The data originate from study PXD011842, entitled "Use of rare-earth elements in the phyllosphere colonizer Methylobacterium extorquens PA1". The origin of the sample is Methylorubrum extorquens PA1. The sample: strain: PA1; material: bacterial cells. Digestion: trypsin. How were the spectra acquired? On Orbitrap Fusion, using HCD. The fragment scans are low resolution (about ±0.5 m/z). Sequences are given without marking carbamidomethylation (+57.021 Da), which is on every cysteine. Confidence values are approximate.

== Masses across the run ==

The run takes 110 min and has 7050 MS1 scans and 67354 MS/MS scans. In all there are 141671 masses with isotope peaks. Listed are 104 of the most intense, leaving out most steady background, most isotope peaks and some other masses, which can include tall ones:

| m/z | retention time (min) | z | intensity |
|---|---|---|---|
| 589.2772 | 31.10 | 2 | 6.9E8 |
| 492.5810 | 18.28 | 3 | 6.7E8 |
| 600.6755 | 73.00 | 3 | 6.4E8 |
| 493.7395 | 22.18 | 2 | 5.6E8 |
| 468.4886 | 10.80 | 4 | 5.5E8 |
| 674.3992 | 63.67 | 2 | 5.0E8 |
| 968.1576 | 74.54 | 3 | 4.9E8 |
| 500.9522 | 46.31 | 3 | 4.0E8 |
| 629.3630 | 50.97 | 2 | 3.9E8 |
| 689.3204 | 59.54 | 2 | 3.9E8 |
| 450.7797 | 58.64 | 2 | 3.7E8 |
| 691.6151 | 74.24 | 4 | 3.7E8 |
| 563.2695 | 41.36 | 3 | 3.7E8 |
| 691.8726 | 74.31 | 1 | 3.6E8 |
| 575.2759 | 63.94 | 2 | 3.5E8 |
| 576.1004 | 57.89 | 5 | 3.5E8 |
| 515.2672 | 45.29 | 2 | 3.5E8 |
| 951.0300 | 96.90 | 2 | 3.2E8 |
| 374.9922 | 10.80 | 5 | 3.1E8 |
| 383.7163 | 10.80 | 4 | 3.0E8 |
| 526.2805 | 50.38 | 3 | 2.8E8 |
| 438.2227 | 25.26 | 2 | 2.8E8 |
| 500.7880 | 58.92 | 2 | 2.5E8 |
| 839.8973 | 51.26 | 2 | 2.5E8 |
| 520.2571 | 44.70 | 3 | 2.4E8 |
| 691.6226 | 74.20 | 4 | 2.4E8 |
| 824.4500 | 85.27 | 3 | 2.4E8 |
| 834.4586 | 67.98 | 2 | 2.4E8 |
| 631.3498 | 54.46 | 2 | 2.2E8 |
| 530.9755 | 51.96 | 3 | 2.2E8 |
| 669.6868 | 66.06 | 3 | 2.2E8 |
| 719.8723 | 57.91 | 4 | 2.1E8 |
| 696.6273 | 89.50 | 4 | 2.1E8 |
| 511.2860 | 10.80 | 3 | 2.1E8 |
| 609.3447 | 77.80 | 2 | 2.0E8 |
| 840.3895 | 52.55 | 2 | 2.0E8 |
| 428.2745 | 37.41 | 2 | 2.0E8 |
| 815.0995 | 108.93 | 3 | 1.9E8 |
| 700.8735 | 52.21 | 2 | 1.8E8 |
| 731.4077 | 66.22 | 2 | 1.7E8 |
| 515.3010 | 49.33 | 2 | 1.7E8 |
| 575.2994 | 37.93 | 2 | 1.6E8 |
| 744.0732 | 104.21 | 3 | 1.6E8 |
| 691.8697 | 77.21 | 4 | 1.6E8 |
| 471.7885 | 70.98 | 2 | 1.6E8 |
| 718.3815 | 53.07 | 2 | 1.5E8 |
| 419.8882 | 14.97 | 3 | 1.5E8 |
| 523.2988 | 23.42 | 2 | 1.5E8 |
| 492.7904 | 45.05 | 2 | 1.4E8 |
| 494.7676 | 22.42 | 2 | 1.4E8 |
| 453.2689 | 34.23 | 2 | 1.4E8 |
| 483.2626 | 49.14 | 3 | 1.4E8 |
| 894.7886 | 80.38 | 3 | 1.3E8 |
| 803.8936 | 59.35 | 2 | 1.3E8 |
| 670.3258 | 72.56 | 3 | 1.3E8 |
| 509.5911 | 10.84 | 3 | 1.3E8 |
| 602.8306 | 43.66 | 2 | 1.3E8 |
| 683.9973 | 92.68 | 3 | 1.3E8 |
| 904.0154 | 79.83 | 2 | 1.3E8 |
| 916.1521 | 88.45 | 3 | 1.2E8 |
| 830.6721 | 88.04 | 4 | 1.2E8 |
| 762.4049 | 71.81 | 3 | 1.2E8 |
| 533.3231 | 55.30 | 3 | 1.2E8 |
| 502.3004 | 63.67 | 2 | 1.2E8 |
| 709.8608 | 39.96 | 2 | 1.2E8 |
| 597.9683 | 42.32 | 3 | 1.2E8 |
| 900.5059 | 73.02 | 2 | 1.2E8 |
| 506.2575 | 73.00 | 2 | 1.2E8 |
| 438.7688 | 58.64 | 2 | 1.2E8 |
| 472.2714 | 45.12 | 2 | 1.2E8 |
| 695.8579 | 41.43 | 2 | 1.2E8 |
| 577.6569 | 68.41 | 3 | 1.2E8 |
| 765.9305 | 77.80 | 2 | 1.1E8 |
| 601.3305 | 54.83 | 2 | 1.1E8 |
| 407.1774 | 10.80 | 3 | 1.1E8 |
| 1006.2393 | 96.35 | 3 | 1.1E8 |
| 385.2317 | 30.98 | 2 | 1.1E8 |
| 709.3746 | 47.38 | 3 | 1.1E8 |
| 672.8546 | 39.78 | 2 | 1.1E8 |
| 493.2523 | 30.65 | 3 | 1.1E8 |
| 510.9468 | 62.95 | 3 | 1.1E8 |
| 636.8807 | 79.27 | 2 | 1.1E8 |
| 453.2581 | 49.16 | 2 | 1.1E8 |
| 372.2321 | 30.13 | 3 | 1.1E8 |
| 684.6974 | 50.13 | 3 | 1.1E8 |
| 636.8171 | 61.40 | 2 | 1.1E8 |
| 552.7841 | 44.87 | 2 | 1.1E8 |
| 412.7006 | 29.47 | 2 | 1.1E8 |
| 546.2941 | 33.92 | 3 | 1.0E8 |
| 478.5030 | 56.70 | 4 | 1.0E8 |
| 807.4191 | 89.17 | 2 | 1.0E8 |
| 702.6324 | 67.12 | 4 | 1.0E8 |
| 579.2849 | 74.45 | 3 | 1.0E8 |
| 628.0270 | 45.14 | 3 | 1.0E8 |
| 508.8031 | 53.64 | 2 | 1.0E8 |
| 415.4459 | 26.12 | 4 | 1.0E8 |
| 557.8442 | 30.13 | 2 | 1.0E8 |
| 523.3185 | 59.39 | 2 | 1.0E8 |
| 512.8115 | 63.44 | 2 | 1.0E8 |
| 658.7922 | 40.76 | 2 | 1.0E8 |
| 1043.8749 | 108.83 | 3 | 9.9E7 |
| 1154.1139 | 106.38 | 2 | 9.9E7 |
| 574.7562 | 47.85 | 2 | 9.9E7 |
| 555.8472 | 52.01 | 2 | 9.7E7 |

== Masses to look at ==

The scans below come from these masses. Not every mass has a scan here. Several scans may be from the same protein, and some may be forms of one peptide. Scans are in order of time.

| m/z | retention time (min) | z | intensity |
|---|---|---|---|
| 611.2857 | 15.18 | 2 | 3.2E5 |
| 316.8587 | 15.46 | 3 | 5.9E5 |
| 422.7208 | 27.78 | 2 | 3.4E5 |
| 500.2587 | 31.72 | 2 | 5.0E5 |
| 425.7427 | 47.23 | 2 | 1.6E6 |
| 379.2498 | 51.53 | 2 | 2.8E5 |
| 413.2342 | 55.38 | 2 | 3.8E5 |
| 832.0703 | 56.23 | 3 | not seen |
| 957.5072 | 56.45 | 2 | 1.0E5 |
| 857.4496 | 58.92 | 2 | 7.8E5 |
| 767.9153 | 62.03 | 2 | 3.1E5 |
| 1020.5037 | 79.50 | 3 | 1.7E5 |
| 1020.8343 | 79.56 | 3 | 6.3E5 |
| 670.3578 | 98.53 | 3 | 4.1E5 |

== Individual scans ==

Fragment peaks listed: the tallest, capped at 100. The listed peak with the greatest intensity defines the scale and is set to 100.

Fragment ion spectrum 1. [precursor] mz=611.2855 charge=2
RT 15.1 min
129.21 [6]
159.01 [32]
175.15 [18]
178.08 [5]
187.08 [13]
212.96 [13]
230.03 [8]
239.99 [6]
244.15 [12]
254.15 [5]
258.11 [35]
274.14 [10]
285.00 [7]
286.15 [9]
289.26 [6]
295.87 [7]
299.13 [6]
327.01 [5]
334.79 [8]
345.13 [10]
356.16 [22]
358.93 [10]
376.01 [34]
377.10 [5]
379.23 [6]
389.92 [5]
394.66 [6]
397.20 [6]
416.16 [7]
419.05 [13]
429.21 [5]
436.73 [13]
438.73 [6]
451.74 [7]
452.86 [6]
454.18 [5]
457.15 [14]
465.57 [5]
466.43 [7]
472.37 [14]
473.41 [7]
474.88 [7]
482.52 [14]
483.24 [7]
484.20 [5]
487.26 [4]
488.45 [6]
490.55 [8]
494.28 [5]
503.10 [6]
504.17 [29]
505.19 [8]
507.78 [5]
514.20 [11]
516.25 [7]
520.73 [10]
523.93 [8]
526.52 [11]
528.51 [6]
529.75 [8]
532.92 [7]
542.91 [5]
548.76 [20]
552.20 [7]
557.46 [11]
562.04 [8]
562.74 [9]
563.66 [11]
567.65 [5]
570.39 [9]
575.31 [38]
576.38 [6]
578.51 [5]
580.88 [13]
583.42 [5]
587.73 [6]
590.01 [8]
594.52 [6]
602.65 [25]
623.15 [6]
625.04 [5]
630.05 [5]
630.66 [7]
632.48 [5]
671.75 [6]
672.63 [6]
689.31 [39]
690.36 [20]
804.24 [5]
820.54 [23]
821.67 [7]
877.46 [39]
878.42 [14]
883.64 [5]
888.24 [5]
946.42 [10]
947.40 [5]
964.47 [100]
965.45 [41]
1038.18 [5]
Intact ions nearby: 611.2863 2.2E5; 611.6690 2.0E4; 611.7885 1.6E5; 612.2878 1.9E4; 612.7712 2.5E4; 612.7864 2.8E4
Matches:
1. TGVSGMNAQSNR (prob. 0.99)
Source protein: Flagellar hook protein FlgE (BK022_25045, A0A1S1P043, Methylorubrum extorquens)
Peaks accounted for:
159.01  b2
175.15  y1
230.03  a3
258.11  b3
289.26  y2
345.13  b4
376.01  y3
377.10  y3 isotope
487.26  y4-NH3
504.17  y4
505.19  y4 isotope
575.31  y5
576.38  y5 isotope
689.31  y6
690.36  y6 isotope
820.54  y7
821.67  y7 isotope
877.46  y8
878.42  y8 isotope
946.42  y9-H2O
964.47  y9
965.45  y9 isotope

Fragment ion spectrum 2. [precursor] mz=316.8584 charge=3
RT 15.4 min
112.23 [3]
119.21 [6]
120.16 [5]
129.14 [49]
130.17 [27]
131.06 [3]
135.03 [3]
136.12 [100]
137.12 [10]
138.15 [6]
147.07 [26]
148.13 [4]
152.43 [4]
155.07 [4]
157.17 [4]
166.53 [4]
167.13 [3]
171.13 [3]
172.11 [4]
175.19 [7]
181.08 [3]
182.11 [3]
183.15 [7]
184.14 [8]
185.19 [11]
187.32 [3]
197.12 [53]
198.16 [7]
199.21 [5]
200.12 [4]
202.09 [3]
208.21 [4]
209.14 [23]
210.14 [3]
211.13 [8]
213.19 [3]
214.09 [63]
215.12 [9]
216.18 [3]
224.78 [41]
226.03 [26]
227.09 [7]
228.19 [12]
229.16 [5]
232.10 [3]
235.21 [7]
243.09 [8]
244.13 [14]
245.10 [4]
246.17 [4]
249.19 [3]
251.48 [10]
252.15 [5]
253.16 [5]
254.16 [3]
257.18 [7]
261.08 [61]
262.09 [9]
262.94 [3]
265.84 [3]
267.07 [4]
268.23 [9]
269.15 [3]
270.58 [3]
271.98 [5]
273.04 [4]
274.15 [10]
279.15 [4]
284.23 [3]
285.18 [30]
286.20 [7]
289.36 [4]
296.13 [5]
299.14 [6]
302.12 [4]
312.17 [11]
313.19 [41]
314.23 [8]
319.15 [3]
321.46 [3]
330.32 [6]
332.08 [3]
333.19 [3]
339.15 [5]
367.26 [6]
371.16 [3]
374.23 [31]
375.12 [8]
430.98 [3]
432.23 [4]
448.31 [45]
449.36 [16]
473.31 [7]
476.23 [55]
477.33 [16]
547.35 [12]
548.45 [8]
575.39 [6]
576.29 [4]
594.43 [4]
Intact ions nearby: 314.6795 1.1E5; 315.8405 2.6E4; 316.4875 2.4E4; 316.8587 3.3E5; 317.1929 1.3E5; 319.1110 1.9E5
Matches:
1. GRVYVINK (prob. 0.75)
Source protein: Large ribosomal subunit protein bL36 (rpmJ, A9W6C6, Methylorubrum extorquens), if the peptide is right
Peaks accounted for:
129.14  y1-H2O
136.12  imm Y
147.07  y1
197.12  b2-NH3
214.09  b2
244.13  y2-NH3
261.08  y2
285.18  a3
313.19  b3
374.23  y3
375.12  y3 isotope
473.31  y4
476.23  b4
477.33  b4 isotope
575.39  b5

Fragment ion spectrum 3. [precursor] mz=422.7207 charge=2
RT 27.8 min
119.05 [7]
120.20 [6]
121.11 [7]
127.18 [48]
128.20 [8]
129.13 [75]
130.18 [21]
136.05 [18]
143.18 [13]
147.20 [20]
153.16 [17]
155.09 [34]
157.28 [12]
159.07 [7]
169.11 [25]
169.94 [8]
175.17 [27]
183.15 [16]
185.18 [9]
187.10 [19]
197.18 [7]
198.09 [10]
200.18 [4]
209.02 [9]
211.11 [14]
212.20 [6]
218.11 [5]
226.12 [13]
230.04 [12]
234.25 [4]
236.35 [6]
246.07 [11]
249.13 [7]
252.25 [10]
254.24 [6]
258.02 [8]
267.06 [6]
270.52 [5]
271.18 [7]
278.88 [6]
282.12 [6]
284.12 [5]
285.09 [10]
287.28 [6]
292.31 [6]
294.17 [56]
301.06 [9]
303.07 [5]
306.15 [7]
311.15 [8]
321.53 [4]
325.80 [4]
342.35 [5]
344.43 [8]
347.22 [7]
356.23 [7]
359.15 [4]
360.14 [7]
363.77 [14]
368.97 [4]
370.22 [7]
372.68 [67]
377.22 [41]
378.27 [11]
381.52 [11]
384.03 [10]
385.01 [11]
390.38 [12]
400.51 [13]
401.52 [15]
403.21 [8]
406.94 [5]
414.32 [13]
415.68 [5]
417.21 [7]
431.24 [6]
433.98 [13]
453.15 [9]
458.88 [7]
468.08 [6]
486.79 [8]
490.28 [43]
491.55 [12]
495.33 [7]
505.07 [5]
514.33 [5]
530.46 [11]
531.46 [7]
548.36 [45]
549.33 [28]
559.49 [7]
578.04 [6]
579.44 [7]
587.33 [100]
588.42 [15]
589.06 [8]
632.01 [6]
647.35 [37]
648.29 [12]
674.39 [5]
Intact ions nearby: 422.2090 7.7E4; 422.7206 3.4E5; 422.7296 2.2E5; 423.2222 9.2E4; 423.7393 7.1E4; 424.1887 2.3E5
Matches:
1. AGEPLAMR (prob. 0.75)
Source protein: UPF0229 protein TK0001_3869 (TK0001_3869, A0A2N9ASX9, Methylorubrum extorquens), if the peptide is right
Peaks accounted for:
129.13  b2
175.17  y1
230.04  a3
258.02  b3
294.17  y5++
306.15  y2
377.22  y3
378.27  y3 isotope
490.28  y4
587.33  y5
588.42  y5 isotope

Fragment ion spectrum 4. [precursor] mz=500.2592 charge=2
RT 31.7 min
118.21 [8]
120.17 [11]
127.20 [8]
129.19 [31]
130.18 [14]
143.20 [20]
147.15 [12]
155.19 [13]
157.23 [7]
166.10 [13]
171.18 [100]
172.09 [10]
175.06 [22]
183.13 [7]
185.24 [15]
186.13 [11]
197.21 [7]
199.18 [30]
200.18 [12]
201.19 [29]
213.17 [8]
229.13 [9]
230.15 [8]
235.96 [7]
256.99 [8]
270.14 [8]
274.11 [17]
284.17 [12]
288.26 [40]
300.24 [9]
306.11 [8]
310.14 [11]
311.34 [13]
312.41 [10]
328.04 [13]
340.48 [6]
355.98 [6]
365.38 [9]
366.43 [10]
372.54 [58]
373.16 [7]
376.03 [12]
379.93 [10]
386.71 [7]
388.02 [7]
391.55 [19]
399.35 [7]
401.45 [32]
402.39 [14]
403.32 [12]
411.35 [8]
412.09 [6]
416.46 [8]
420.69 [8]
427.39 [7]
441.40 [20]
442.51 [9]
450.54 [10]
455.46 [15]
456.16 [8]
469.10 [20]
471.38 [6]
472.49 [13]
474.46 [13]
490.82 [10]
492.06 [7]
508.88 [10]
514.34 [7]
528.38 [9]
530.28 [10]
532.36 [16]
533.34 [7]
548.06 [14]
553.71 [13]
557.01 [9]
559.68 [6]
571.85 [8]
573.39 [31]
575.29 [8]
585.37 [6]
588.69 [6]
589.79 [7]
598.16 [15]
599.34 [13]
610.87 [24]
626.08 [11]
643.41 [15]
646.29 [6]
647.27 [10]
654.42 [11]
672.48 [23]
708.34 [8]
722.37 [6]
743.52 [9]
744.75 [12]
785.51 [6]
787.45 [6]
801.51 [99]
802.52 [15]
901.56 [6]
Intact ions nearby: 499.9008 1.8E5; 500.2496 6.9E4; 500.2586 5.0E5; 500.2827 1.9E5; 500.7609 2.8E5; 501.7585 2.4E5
Matches:
1. VVGPDEDLR (prob. 0.99)
Source protein: Leucine-binding protein domain-containing protein (TK0001_4736, A0A2N9AVE8, Methylorubrum extorquens)
Peaks accounted for:
157.23  y1-H2O
171.18  a2
175.06  y1
199.18  b2
288.26  y2
372.54  y6++
401.45  y7++
403.32  y3
514.34  y4-H2O
532.36  y4
533.34  y4 isotope
647.27  y5
801.51  y7
802.52  y7 isotope

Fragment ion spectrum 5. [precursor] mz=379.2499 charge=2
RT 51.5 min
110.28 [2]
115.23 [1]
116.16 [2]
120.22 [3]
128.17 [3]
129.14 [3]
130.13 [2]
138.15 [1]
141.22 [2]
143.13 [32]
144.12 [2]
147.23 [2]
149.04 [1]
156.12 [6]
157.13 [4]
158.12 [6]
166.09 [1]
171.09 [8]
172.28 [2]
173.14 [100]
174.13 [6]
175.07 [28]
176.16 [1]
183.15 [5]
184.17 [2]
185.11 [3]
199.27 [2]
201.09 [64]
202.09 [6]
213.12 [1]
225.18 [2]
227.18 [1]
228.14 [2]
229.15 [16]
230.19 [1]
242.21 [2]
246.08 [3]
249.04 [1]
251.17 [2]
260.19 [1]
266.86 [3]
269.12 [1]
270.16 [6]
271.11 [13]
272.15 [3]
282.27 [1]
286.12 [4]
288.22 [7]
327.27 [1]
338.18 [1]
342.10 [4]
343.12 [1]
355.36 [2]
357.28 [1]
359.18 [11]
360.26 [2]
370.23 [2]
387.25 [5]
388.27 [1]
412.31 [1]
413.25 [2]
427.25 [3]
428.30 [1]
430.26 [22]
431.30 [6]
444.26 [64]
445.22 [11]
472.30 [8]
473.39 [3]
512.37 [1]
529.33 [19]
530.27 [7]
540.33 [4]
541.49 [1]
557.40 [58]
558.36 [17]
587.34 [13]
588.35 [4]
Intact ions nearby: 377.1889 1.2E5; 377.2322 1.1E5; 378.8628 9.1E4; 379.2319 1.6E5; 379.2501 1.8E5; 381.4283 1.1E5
Matches:
1. SLIGVLR (prob. 0.98)
Source protein: Flagellar hook protein FlgE (BK022_25045, A0A1S1P043, Methylorubrum extorquens)
Peaks accounted for:
158.12  y1-NH3
173.14  a2
175.07  y1
183.15  b2-H2O
201.09  b2
270.16  y2-H2O
271.11  y2-NH3
286.12  a3
288.22  y2
387.25  y3
388.27  y3 isotope
427.25  y4-NH3
444.26  y4
445.22  y4 isotope
540.33  y5-NH3
541.49  y5-NH3 isotope
557.40  y5
558.36  y5 isotope

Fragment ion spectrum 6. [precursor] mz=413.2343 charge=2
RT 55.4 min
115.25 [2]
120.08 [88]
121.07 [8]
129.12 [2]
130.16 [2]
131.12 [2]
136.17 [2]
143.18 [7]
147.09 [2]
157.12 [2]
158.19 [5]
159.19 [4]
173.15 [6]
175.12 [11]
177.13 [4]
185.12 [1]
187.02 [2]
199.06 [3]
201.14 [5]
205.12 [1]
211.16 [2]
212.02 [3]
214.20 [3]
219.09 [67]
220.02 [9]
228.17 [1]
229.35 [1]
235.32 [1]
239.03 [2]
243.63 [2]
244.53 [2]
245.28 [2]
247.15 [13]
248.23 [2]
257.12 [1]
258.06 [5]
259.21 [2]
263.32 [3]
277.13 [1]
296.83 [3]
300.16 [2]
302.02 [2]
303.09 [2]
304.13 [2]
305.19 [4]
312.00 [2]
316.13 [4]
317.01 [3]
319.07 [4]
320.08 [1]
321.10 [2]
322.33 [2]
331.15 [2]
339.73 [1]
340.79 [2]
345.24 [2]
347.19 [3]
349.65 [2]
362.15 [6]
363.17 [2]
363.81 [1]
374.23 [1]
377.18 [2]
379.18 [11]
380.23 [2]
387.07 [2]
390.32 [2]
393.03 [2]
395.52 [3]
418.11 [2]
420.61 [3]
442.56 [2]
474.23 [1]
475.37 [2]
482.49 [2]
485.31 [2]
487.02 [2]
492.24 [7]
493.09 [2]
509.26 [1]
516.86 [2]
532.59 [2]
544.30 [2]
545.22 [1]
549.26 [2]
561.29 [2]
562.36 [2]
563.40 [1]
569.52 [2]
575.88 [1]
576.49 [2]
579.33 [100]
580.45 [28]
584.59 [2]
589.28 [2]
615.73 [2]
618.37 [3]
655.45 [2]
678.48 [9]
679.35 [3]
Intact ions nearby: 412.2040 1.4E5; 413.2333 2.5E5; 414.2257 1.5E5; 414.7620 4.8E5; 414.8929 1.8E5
Matches:
1. FVSLGFR (prob. 0.99)
Source protein: a variant or close relative of Leucine-binding protein domain-containing protein (TK0001_4736, A0A2N9AVE8, Methylorubrum extorquens)
Peaks accounted for:
175.12  y1
219.09  a2
247.15  b2
305.19  y2-NH3
316.13  b3-H2O
362.15  y3-NH3
363.17  y3-NH3 isotope
379.18  y3
380.23  y3 isotope
492.24  y4
493.09  y4 isotope
579.33  y5
580.45  y5 isotope
678.48  y6
679.35  y6 isotope

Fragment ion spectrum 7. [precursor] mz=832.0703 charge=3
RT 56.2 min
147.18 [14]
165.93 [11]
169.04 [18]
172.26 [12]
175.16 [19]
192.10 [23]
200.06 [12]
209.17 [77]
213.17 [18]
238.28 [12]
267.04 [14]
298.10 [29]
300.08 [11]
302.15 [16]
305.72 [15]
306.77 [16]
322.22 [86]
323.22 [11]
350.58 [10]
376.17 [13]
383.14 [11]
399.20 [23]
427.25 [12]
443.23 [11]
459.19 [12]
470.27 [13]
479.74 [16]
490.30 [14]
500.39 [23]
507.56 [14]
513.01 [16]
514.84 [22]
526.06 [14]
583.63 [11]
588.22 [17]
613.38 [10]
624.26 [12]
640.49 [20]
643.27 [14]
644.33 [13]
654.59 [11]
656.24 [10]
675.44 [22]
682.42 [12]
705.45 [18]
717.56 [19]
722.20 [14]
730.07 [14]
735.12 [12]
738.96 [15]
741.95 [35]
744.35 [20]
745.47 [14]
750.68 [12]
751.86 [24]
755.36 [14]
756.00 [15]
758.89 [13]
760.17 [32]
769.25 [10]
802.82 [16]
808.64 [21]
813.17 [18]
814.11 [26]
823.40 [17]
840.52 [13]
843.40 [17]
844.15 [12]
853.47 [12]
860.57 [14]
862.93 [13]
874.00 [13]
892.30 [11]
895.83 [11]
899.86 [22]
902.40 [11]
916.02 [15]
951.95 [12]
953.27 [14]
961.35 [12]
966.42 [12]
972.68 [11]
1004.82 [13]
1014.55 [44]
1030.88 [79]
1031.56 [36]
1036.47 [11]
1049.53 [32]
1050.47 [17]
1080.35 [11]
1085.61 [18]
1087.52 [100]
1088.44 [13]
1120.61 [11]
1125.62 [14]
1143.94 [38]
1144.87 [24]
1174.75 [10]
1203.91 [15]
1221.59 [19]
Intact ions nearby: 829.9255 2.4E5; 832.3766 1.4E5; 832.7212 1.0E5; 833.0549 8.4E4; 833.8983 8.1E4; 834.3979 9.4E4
Matches:
1. AHILPACQHFAYLEVGDENGPR (prob. 0.99)
Source protein: UPF0229 protein TK0001_3869 (TK0001_3869, A0A2N9ASX9, Methylorubrum extorquens)
Peaks accounted for:
175.16  y1
209.17  b2
322.22  b3
443.23  y4
514.84  b9++
705.45  b12++
741.95  b20+++
744.35  y7
843.40  y8
1030.88  y18++
1085.61  y10
1143.94  y20++

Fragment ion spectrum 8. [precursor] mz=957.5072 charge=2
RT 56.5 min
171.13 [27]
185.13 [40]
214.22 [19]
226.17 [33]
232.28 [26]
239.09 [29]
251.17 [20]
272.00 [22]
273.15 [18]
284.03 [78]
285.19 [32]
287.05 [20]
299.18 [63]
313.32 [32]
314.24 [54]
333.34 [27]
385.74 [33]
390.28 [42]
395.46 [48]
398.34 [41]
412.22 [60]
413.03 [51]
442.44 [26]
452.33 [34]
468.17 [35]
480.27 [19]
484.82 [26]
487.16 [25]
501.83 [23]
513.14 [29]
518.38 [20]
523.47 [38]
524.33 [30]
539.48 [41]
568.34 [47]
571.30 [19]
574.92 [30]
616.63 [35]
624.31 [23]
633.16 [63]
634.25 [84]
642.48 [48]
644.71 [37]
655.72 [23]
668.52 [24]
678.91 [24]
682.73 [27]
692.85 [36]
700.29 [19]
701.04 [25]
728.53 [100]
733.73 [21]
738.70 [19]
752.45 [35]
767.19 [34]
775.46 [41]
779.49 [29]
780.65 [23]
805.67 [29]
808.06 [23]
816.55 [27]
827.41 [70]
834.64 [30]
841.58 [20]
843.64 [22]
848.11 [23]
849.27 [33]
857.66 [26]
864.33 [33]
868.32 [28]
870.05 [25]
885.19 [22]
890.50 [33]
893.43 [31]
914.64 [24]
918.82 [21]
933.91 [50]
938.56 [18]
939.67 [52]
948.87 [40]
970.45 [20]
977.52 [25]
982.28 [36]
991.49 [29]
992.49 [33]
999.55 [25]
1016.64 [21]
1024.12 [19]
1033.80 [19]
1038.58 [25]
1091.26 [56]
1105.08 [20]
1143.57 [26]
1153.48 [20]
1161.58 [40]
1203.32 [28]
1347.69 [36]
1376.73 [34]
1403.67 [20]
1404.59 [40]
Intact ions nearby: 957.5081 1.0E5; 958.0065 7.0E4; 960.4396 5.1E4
Matches:
1. AIVAGVGGQAVTSAVAGDGTGR (prob. 0.99)
Source protein: (5-formylfuran-3-yl)methyl phosphate synthase (KEC54_10430, A0AAX3WK93, Methylorubrum extorquens)
Peaks accounted for:
185.13  b2
214.22  y2-H2O
232.28  y2
390.28  y4
412.22  b5
568.34  b7
633.16  y7
890.50  y10
948.87  precursor-H2O++
991.49  y11
1143.57  y13-H2O
1161.58  y13
1403.67  y16

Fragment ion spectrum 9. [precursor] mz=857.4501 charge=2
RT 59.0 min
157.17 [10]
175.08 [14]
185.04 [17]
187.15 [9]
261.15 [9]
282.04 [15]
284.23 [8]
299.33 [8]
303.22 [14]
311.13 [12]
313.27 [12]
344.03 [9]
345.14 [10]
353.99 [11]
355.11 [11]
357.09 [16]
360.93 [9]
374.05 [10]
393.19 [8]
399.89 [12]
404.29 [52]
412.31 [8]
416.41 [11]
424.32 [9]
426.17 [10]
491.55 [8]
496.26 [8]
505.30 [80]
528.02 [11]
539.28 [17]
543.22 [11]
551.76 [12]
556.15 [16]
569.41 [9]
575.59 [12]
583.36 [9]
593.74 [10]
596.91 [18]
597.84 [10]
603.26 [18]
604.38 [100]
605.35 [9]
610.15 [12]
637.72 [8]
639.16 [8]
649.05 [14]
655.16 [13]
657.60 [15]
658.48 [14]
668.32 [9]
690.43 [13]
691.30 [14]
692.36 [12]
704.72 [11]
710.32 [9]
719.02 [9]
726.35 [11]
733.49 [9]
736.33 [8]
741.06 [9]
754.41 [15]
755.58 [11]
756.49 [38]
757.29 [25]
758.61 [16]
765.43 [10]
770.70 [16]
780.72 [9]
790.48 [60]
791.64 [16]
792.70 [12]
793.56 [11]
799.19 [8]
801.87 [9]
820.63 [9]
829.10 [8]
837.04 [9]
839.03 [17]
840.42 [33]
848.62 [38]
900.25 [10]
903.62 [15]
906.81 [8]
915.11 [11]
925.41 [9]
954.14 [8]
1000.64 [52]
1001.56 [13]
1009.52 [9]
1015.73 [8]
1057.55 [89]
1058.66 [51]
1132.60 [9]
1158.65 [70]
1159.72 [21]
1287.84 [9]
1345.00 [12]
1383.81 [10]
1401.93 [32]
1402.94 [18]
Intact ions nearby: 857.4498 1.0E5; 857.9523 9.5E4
Matches:
1. LAQGGETGPLWVTTQR (prob. 0.99)
Source protein: biotin--[biotin carboxyl-carrier protein] ligase (TK0001_5098, A0A2N9AWK4, Methylorubrum extorquens)
Peaks accounted for:
157.17  a2 or y1-H2O
175.08  y1
185.04  b2
303.22  y2
313.27  b3
404.29  y3
505.30  y4
539.28  b6-NH3
604.38  y5
605.35  y5 isotope
756.49  y14-H2O++
765.43  y14++
790.48  y6
791.64  y6 isotope
848.62  precursor-H2O++
903.62  y7
1000.64  y8
1001.56  y8 isotope
1057.55  y9
1058.66  y9 isotope
1158.65  y10
1159.72  y10 isotope
1287.84  y11
1401.93  y13
1402.94  y13 isotope

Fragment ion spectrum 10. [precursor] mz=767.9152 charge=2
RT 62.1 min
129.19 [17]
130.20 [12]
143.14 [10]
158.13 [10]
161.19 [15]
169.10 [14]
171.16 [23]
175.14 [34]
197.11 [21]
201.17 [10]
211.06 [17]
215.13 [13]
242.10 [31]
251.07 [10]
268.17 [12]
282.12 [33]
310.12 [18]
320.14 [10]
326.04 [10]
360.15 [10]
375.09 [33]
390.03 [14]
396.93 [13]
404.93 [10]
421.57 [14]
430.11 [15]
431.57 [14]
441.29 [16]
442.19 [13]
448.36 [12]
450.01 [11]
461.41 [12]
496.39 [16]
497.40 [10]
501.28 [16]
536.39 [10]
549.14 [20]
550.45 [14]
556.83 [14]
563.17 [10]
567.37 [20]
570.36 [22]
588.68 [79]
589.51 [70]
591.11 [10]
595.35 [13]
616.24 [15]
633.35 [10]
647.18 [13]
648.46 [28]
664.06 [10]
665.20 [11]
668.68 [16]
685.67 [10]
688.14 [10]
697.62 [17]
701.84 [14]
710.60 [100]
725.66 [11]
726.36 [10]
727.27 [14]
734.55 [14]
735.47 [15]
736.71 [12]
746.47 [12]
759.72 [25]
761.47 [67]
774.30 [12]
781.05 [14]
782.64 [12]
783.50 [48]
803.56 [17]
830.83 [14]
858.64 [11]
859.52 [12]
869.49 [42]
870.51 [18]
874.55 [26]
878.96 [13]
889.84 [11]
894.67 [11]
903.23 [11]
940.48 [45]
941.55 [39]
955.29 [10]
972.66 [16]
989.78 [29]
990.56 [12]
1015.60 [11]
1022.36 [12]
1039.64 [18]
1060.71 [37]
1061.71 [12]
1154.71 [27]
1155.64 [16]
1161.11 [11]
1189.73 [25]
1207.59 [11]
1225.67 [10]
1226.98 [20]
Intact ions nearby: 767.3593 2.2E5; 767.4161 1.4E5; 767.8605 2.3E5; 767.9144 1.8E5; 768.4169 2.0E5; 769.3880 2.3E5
Matches:
1. VPLADVASPDNLAPR (prob. 0.99)
Source protein: Flagellar hook protein FlgE (BK022_25045, A0A1S1P043, Methylorubrum extorquens)
Peaks accounted for:
158.13  y1-NH3
169.10  a2
175.14  y1
197.11  b2
282.12  a3
310.12  b3
496.39  b5
567.37  a6
570.36  y5
595.35  b6
735.47  b8-H2O
869.49  y8
870.51  y8 isotope
940.48  y9
1039.64  y10
1154.71  y11
1155.64  y11 isotope
1207.59  y12-H2O
1225.67  y12

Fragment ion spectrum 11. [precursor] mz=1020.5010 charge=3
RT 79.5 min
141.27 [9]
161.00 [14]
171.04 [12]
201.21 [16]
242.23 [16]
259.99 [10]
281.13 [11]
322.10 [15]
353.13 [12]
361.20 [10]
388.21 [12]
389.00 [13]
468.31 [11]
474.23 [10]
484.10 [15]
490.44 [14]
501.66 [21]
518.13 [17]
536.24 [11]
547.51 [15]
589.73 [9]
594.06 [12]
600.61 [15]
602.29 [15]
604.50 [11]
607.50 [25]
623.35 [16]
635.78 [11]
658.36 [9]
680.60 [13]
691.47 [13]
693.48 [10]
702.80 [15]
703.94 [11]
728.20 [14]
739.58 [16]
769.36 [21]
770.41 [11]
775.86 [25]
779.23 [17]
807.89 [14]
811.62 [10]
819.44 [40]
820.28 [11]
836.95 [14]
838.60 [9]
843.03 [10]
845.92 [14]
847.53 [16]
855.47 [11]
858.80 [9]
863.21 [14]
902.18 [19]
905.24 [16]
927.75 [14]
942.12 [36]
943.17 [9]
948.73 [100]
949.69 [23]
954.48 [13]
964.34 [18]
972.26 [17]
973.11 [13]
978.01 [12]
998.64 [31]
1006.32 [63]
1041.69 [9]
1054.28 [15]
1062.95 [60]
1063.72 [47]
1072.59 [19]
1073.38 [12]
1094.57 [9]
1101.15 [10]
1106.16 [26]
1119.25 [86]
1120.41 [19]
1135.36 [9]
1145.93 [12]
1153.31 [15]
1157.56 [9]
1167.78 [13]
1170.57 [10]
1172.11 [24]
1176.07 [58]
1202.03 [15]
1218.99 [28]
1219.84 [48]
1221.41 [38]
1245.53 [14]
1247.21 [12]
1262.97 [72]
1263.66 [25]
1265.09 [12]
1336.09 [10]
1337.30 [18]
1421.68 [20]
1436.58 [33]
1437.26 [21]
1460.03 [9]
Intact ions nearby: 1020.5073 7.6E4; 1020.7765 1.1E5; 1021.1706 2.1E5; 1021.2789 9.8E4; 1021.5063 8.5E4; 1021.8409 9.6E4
Matches:
1. TSAEFSSLLLDSGDVGNYNSGAVETTLRR (prob. 0.99)
Source protein: Flagellar hook protein FlgE (BK022_25045, A0A1S1P043, Methylorubrum extorquens)
Peaks accounted for:
161.00  a2
171.04  b2-H2O
259.99  b3
518.13  b5-H2O
536.24  b5
623.35  b6
769.36  y14++
847.53  b17++
905.24  y17++
948.73  y18++
1006.32  y19++
1062.95  y20++
1072.59  y10-NH3
1119.25  y21++
1176.07  y22++
1262.97  y24++
1336.09  y25++
1436.58  y27++

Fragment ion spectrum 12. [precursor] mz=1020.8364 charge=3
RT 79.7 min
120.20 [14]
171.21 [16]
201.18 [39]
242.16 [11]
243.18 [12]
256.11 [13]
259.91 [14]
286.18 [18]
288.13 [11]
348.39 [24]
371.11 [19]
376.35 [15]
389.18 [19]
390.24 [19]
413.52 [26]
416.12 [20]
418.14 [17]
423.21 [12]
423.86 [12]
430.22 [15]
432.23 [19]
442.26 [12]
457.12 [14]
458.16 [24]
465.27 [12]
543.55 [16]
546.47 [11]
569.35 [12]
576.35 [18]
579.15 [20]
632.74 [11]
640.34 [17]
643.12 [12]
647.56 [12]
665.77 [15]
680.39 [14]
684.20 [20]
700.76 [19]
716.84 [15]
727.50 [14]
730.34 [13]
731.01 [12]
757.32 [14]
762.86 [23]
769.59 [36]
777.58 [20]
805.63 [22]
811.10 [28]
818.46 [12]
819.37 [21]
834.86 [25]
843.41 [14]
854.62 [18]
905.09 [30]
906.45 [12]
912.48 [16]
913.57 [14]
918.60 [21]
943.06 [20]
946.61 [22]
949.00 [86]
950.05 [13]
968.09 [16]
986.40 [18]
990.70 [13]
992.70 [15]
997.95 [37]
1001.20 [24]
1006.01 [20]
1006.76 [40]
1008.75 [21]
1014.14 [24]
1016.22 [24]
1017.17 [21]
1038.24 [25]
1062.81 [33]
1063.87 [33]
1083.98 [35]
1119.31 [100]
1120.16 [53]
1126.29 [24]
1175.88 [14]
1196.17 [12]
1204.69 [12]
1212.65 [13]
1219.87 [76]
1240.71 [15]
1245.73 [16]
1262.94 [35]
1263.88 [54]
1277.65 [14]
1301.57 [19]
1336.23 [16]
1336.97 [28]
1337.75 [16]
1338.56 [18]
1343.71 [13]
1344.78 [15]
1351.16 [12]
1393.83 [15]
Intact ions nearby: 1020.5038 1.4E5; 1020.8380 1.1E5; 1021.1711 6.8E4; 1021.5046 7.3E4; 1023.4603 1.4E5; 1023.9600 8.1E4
Matches:
1. TSAEFSSLLLDSGDVGNYN(deam)SGAVETTLRR (prob. 0.45)
2. TSAEFSSLLLDSGDVGN(deam)YNSGAVETTLRR (prob. 0.25)
3. TSAEFSSLLLDSGDVGNYNSGAVETTLRR at M+1 (prob. 0.05)
Source protein: Flagellar hook protein FlgE (BK022_25045, A0A1S1P043, Methylorubrum extorquens), if the peptide is right
Peaks accounted for, taking the likeliest candidate:
120.20  imm F
242.16  b3-H2O
371.11  b4-H2O
389.18  b4
769.59  y14++
819.37  y15++
905.09  y17++
949.00  y18++
986.40  b19++
1006.76  y19++
1062.81  y20++
1119.31  y21++
1204.69  y11
1219.87  y23++
1262.94  y24++
1336.97  y25++

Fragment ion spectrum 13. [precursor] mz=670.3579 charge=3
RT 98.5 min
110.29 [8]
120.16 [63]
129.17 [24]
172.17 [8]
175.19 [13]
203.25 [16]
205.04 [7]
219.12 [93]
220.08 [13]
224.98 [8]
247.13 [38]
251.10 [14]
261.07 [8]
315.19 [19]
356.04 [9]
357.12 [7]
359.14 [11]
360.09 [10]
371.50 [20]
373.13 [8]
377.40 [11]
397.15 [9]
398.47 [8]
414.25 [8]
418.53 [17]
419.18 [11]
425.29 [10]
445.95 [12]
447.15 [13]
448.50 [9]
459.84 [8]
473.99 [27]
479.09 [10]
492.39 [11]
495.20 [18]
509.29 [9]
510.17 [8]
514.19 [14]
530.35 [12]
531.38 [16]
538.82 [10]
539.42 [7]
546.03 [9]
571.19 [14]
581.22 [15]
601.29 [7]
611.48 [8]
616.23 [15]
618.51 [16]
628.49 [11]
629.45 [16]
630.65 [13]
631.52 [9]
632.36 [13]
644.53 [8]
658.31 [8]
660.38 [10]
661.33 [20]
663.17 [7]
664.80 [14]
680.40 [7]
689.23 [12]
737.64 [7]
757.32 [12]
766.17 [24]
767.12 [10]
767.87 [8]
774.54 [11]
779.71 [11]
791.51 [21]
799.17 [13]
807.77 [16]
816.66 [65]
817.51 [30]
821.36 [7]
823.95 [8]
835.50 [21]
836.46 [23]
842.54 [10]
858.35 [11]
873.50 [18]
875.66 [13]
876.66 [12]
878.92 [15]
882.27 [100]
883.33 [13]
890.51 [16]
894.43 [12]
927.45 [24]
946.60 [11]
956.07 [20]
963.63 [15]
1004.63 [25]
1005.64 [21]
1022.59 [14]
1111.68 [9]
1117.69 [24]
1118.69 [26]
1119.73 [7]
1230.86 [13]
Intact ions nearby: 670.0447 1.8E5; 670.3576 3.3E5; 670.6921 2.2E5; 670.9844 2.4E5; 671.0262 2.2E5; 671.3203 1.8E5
Matches:
1. VFMTGNELLETLMNLKR (prob. 0.99)
Source protein: Flagellar hook protein FlgE (BK022_25045, A0A1S1P043, Methylorubrum extorquens)
Peaks accounted for:
120.16  imm F
175.19  y1
219.12  a2
247.13  b2
530.35  y4
616.23  y10++
618.51  b11++
632.36  b6-H2O
644.53  y5-NH3
661.33  y5
680.40  y11++
737.64  y12++
766.17  y13++
774.54  y6
816.66  y14++
875.66  y7
882.27  y15++
1004.63  y8
1117.69  y9
1230.86  y10

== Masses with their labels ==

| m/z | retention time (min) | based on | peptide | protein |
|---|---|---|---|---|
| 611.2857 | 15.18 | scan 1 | TGVSGMNAQSNR | Flagellar hook protein FlgE (A0A1S1P043) |
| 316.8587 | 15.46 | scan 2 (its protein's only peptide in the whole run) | GRVYVINK (uncertain) | rpmJ, if the peptide is right (rests on one peptide) |
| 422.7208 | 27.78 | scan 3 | AGEPLAMR (uncertain) | UPF0229 protein TK0001_3869 (A0A2N9ASX9), if the peptide is right |
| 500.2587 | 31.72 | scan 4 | VVGPDEDLR | Leucine-binding protein domain-containing protein (A0A2N9AVE8) |
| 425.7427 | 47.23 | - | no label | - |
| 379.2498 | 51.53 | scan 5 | SLIGVLR | Flagellar hook protein FlgE (A0A1S1P043) |
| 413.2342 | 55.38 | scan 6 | FVSLGFR | a variant or close relative of Leucine-binding protein domain-containing protein (A0A2N9AVE8) |
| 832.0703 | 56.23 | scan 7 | AHILPACQHFAYLEVGDENGPR | UPF0229 protein TK0001_3869 (A0A2N9ASX9) |
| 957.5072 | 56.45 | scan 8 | AIVAGVGGQAVTSAVAGDGTGR | (5-formylfuran-3-yl)methyl phosphate synthase (A0AAX3WK93) |
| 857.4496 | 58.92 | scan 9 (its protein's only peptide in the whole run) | LAQGGETGPLWVTTQR | biotin--[biotin carboxyl-carrier protein] ligase (A0A2N9AWK4) (rests on one peptide) |
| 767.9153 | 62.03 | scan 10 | VPLADVASPDNLAPR | Flagellar hook protein FlgE (A0A1S1P043) |
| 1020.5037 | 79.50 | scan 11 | TSAEFSSLLLDSGDVGNYNSGAVETTLRR | Flagellar hook protein FlgE (A0A1S1P043) |
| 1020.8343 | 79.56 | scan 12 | TSAEFSSLLLDSGDVGNYN(deam)SGAVETTLRR (only a guess) | Flagellar hook protein FlgE (A0A1S1P043), if the peptide is right |
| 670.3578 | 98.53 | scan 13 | VFMTGNELLETLMNLKR | Flagellar hook protein FlgE (A0A1S1P043) |

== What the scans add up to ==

- Scans 1, 5, 10, 11 and 13: 5 peptides of Flagellar hook protein FlgE (BK022_25045, A0A1S1P043, Methylorubrum extorquens). These scans cover residues 2-20, 39-67, 314-328 and 387-403 of its 403 residues. Scan 12 may belong here too.
- Scans 4 and 6: 2 peptides of Leucine-binding protein domain-containing protein (TK0001_4736, A0A2N9AVE8, Methylorubrum extorquens) or of its close relatives.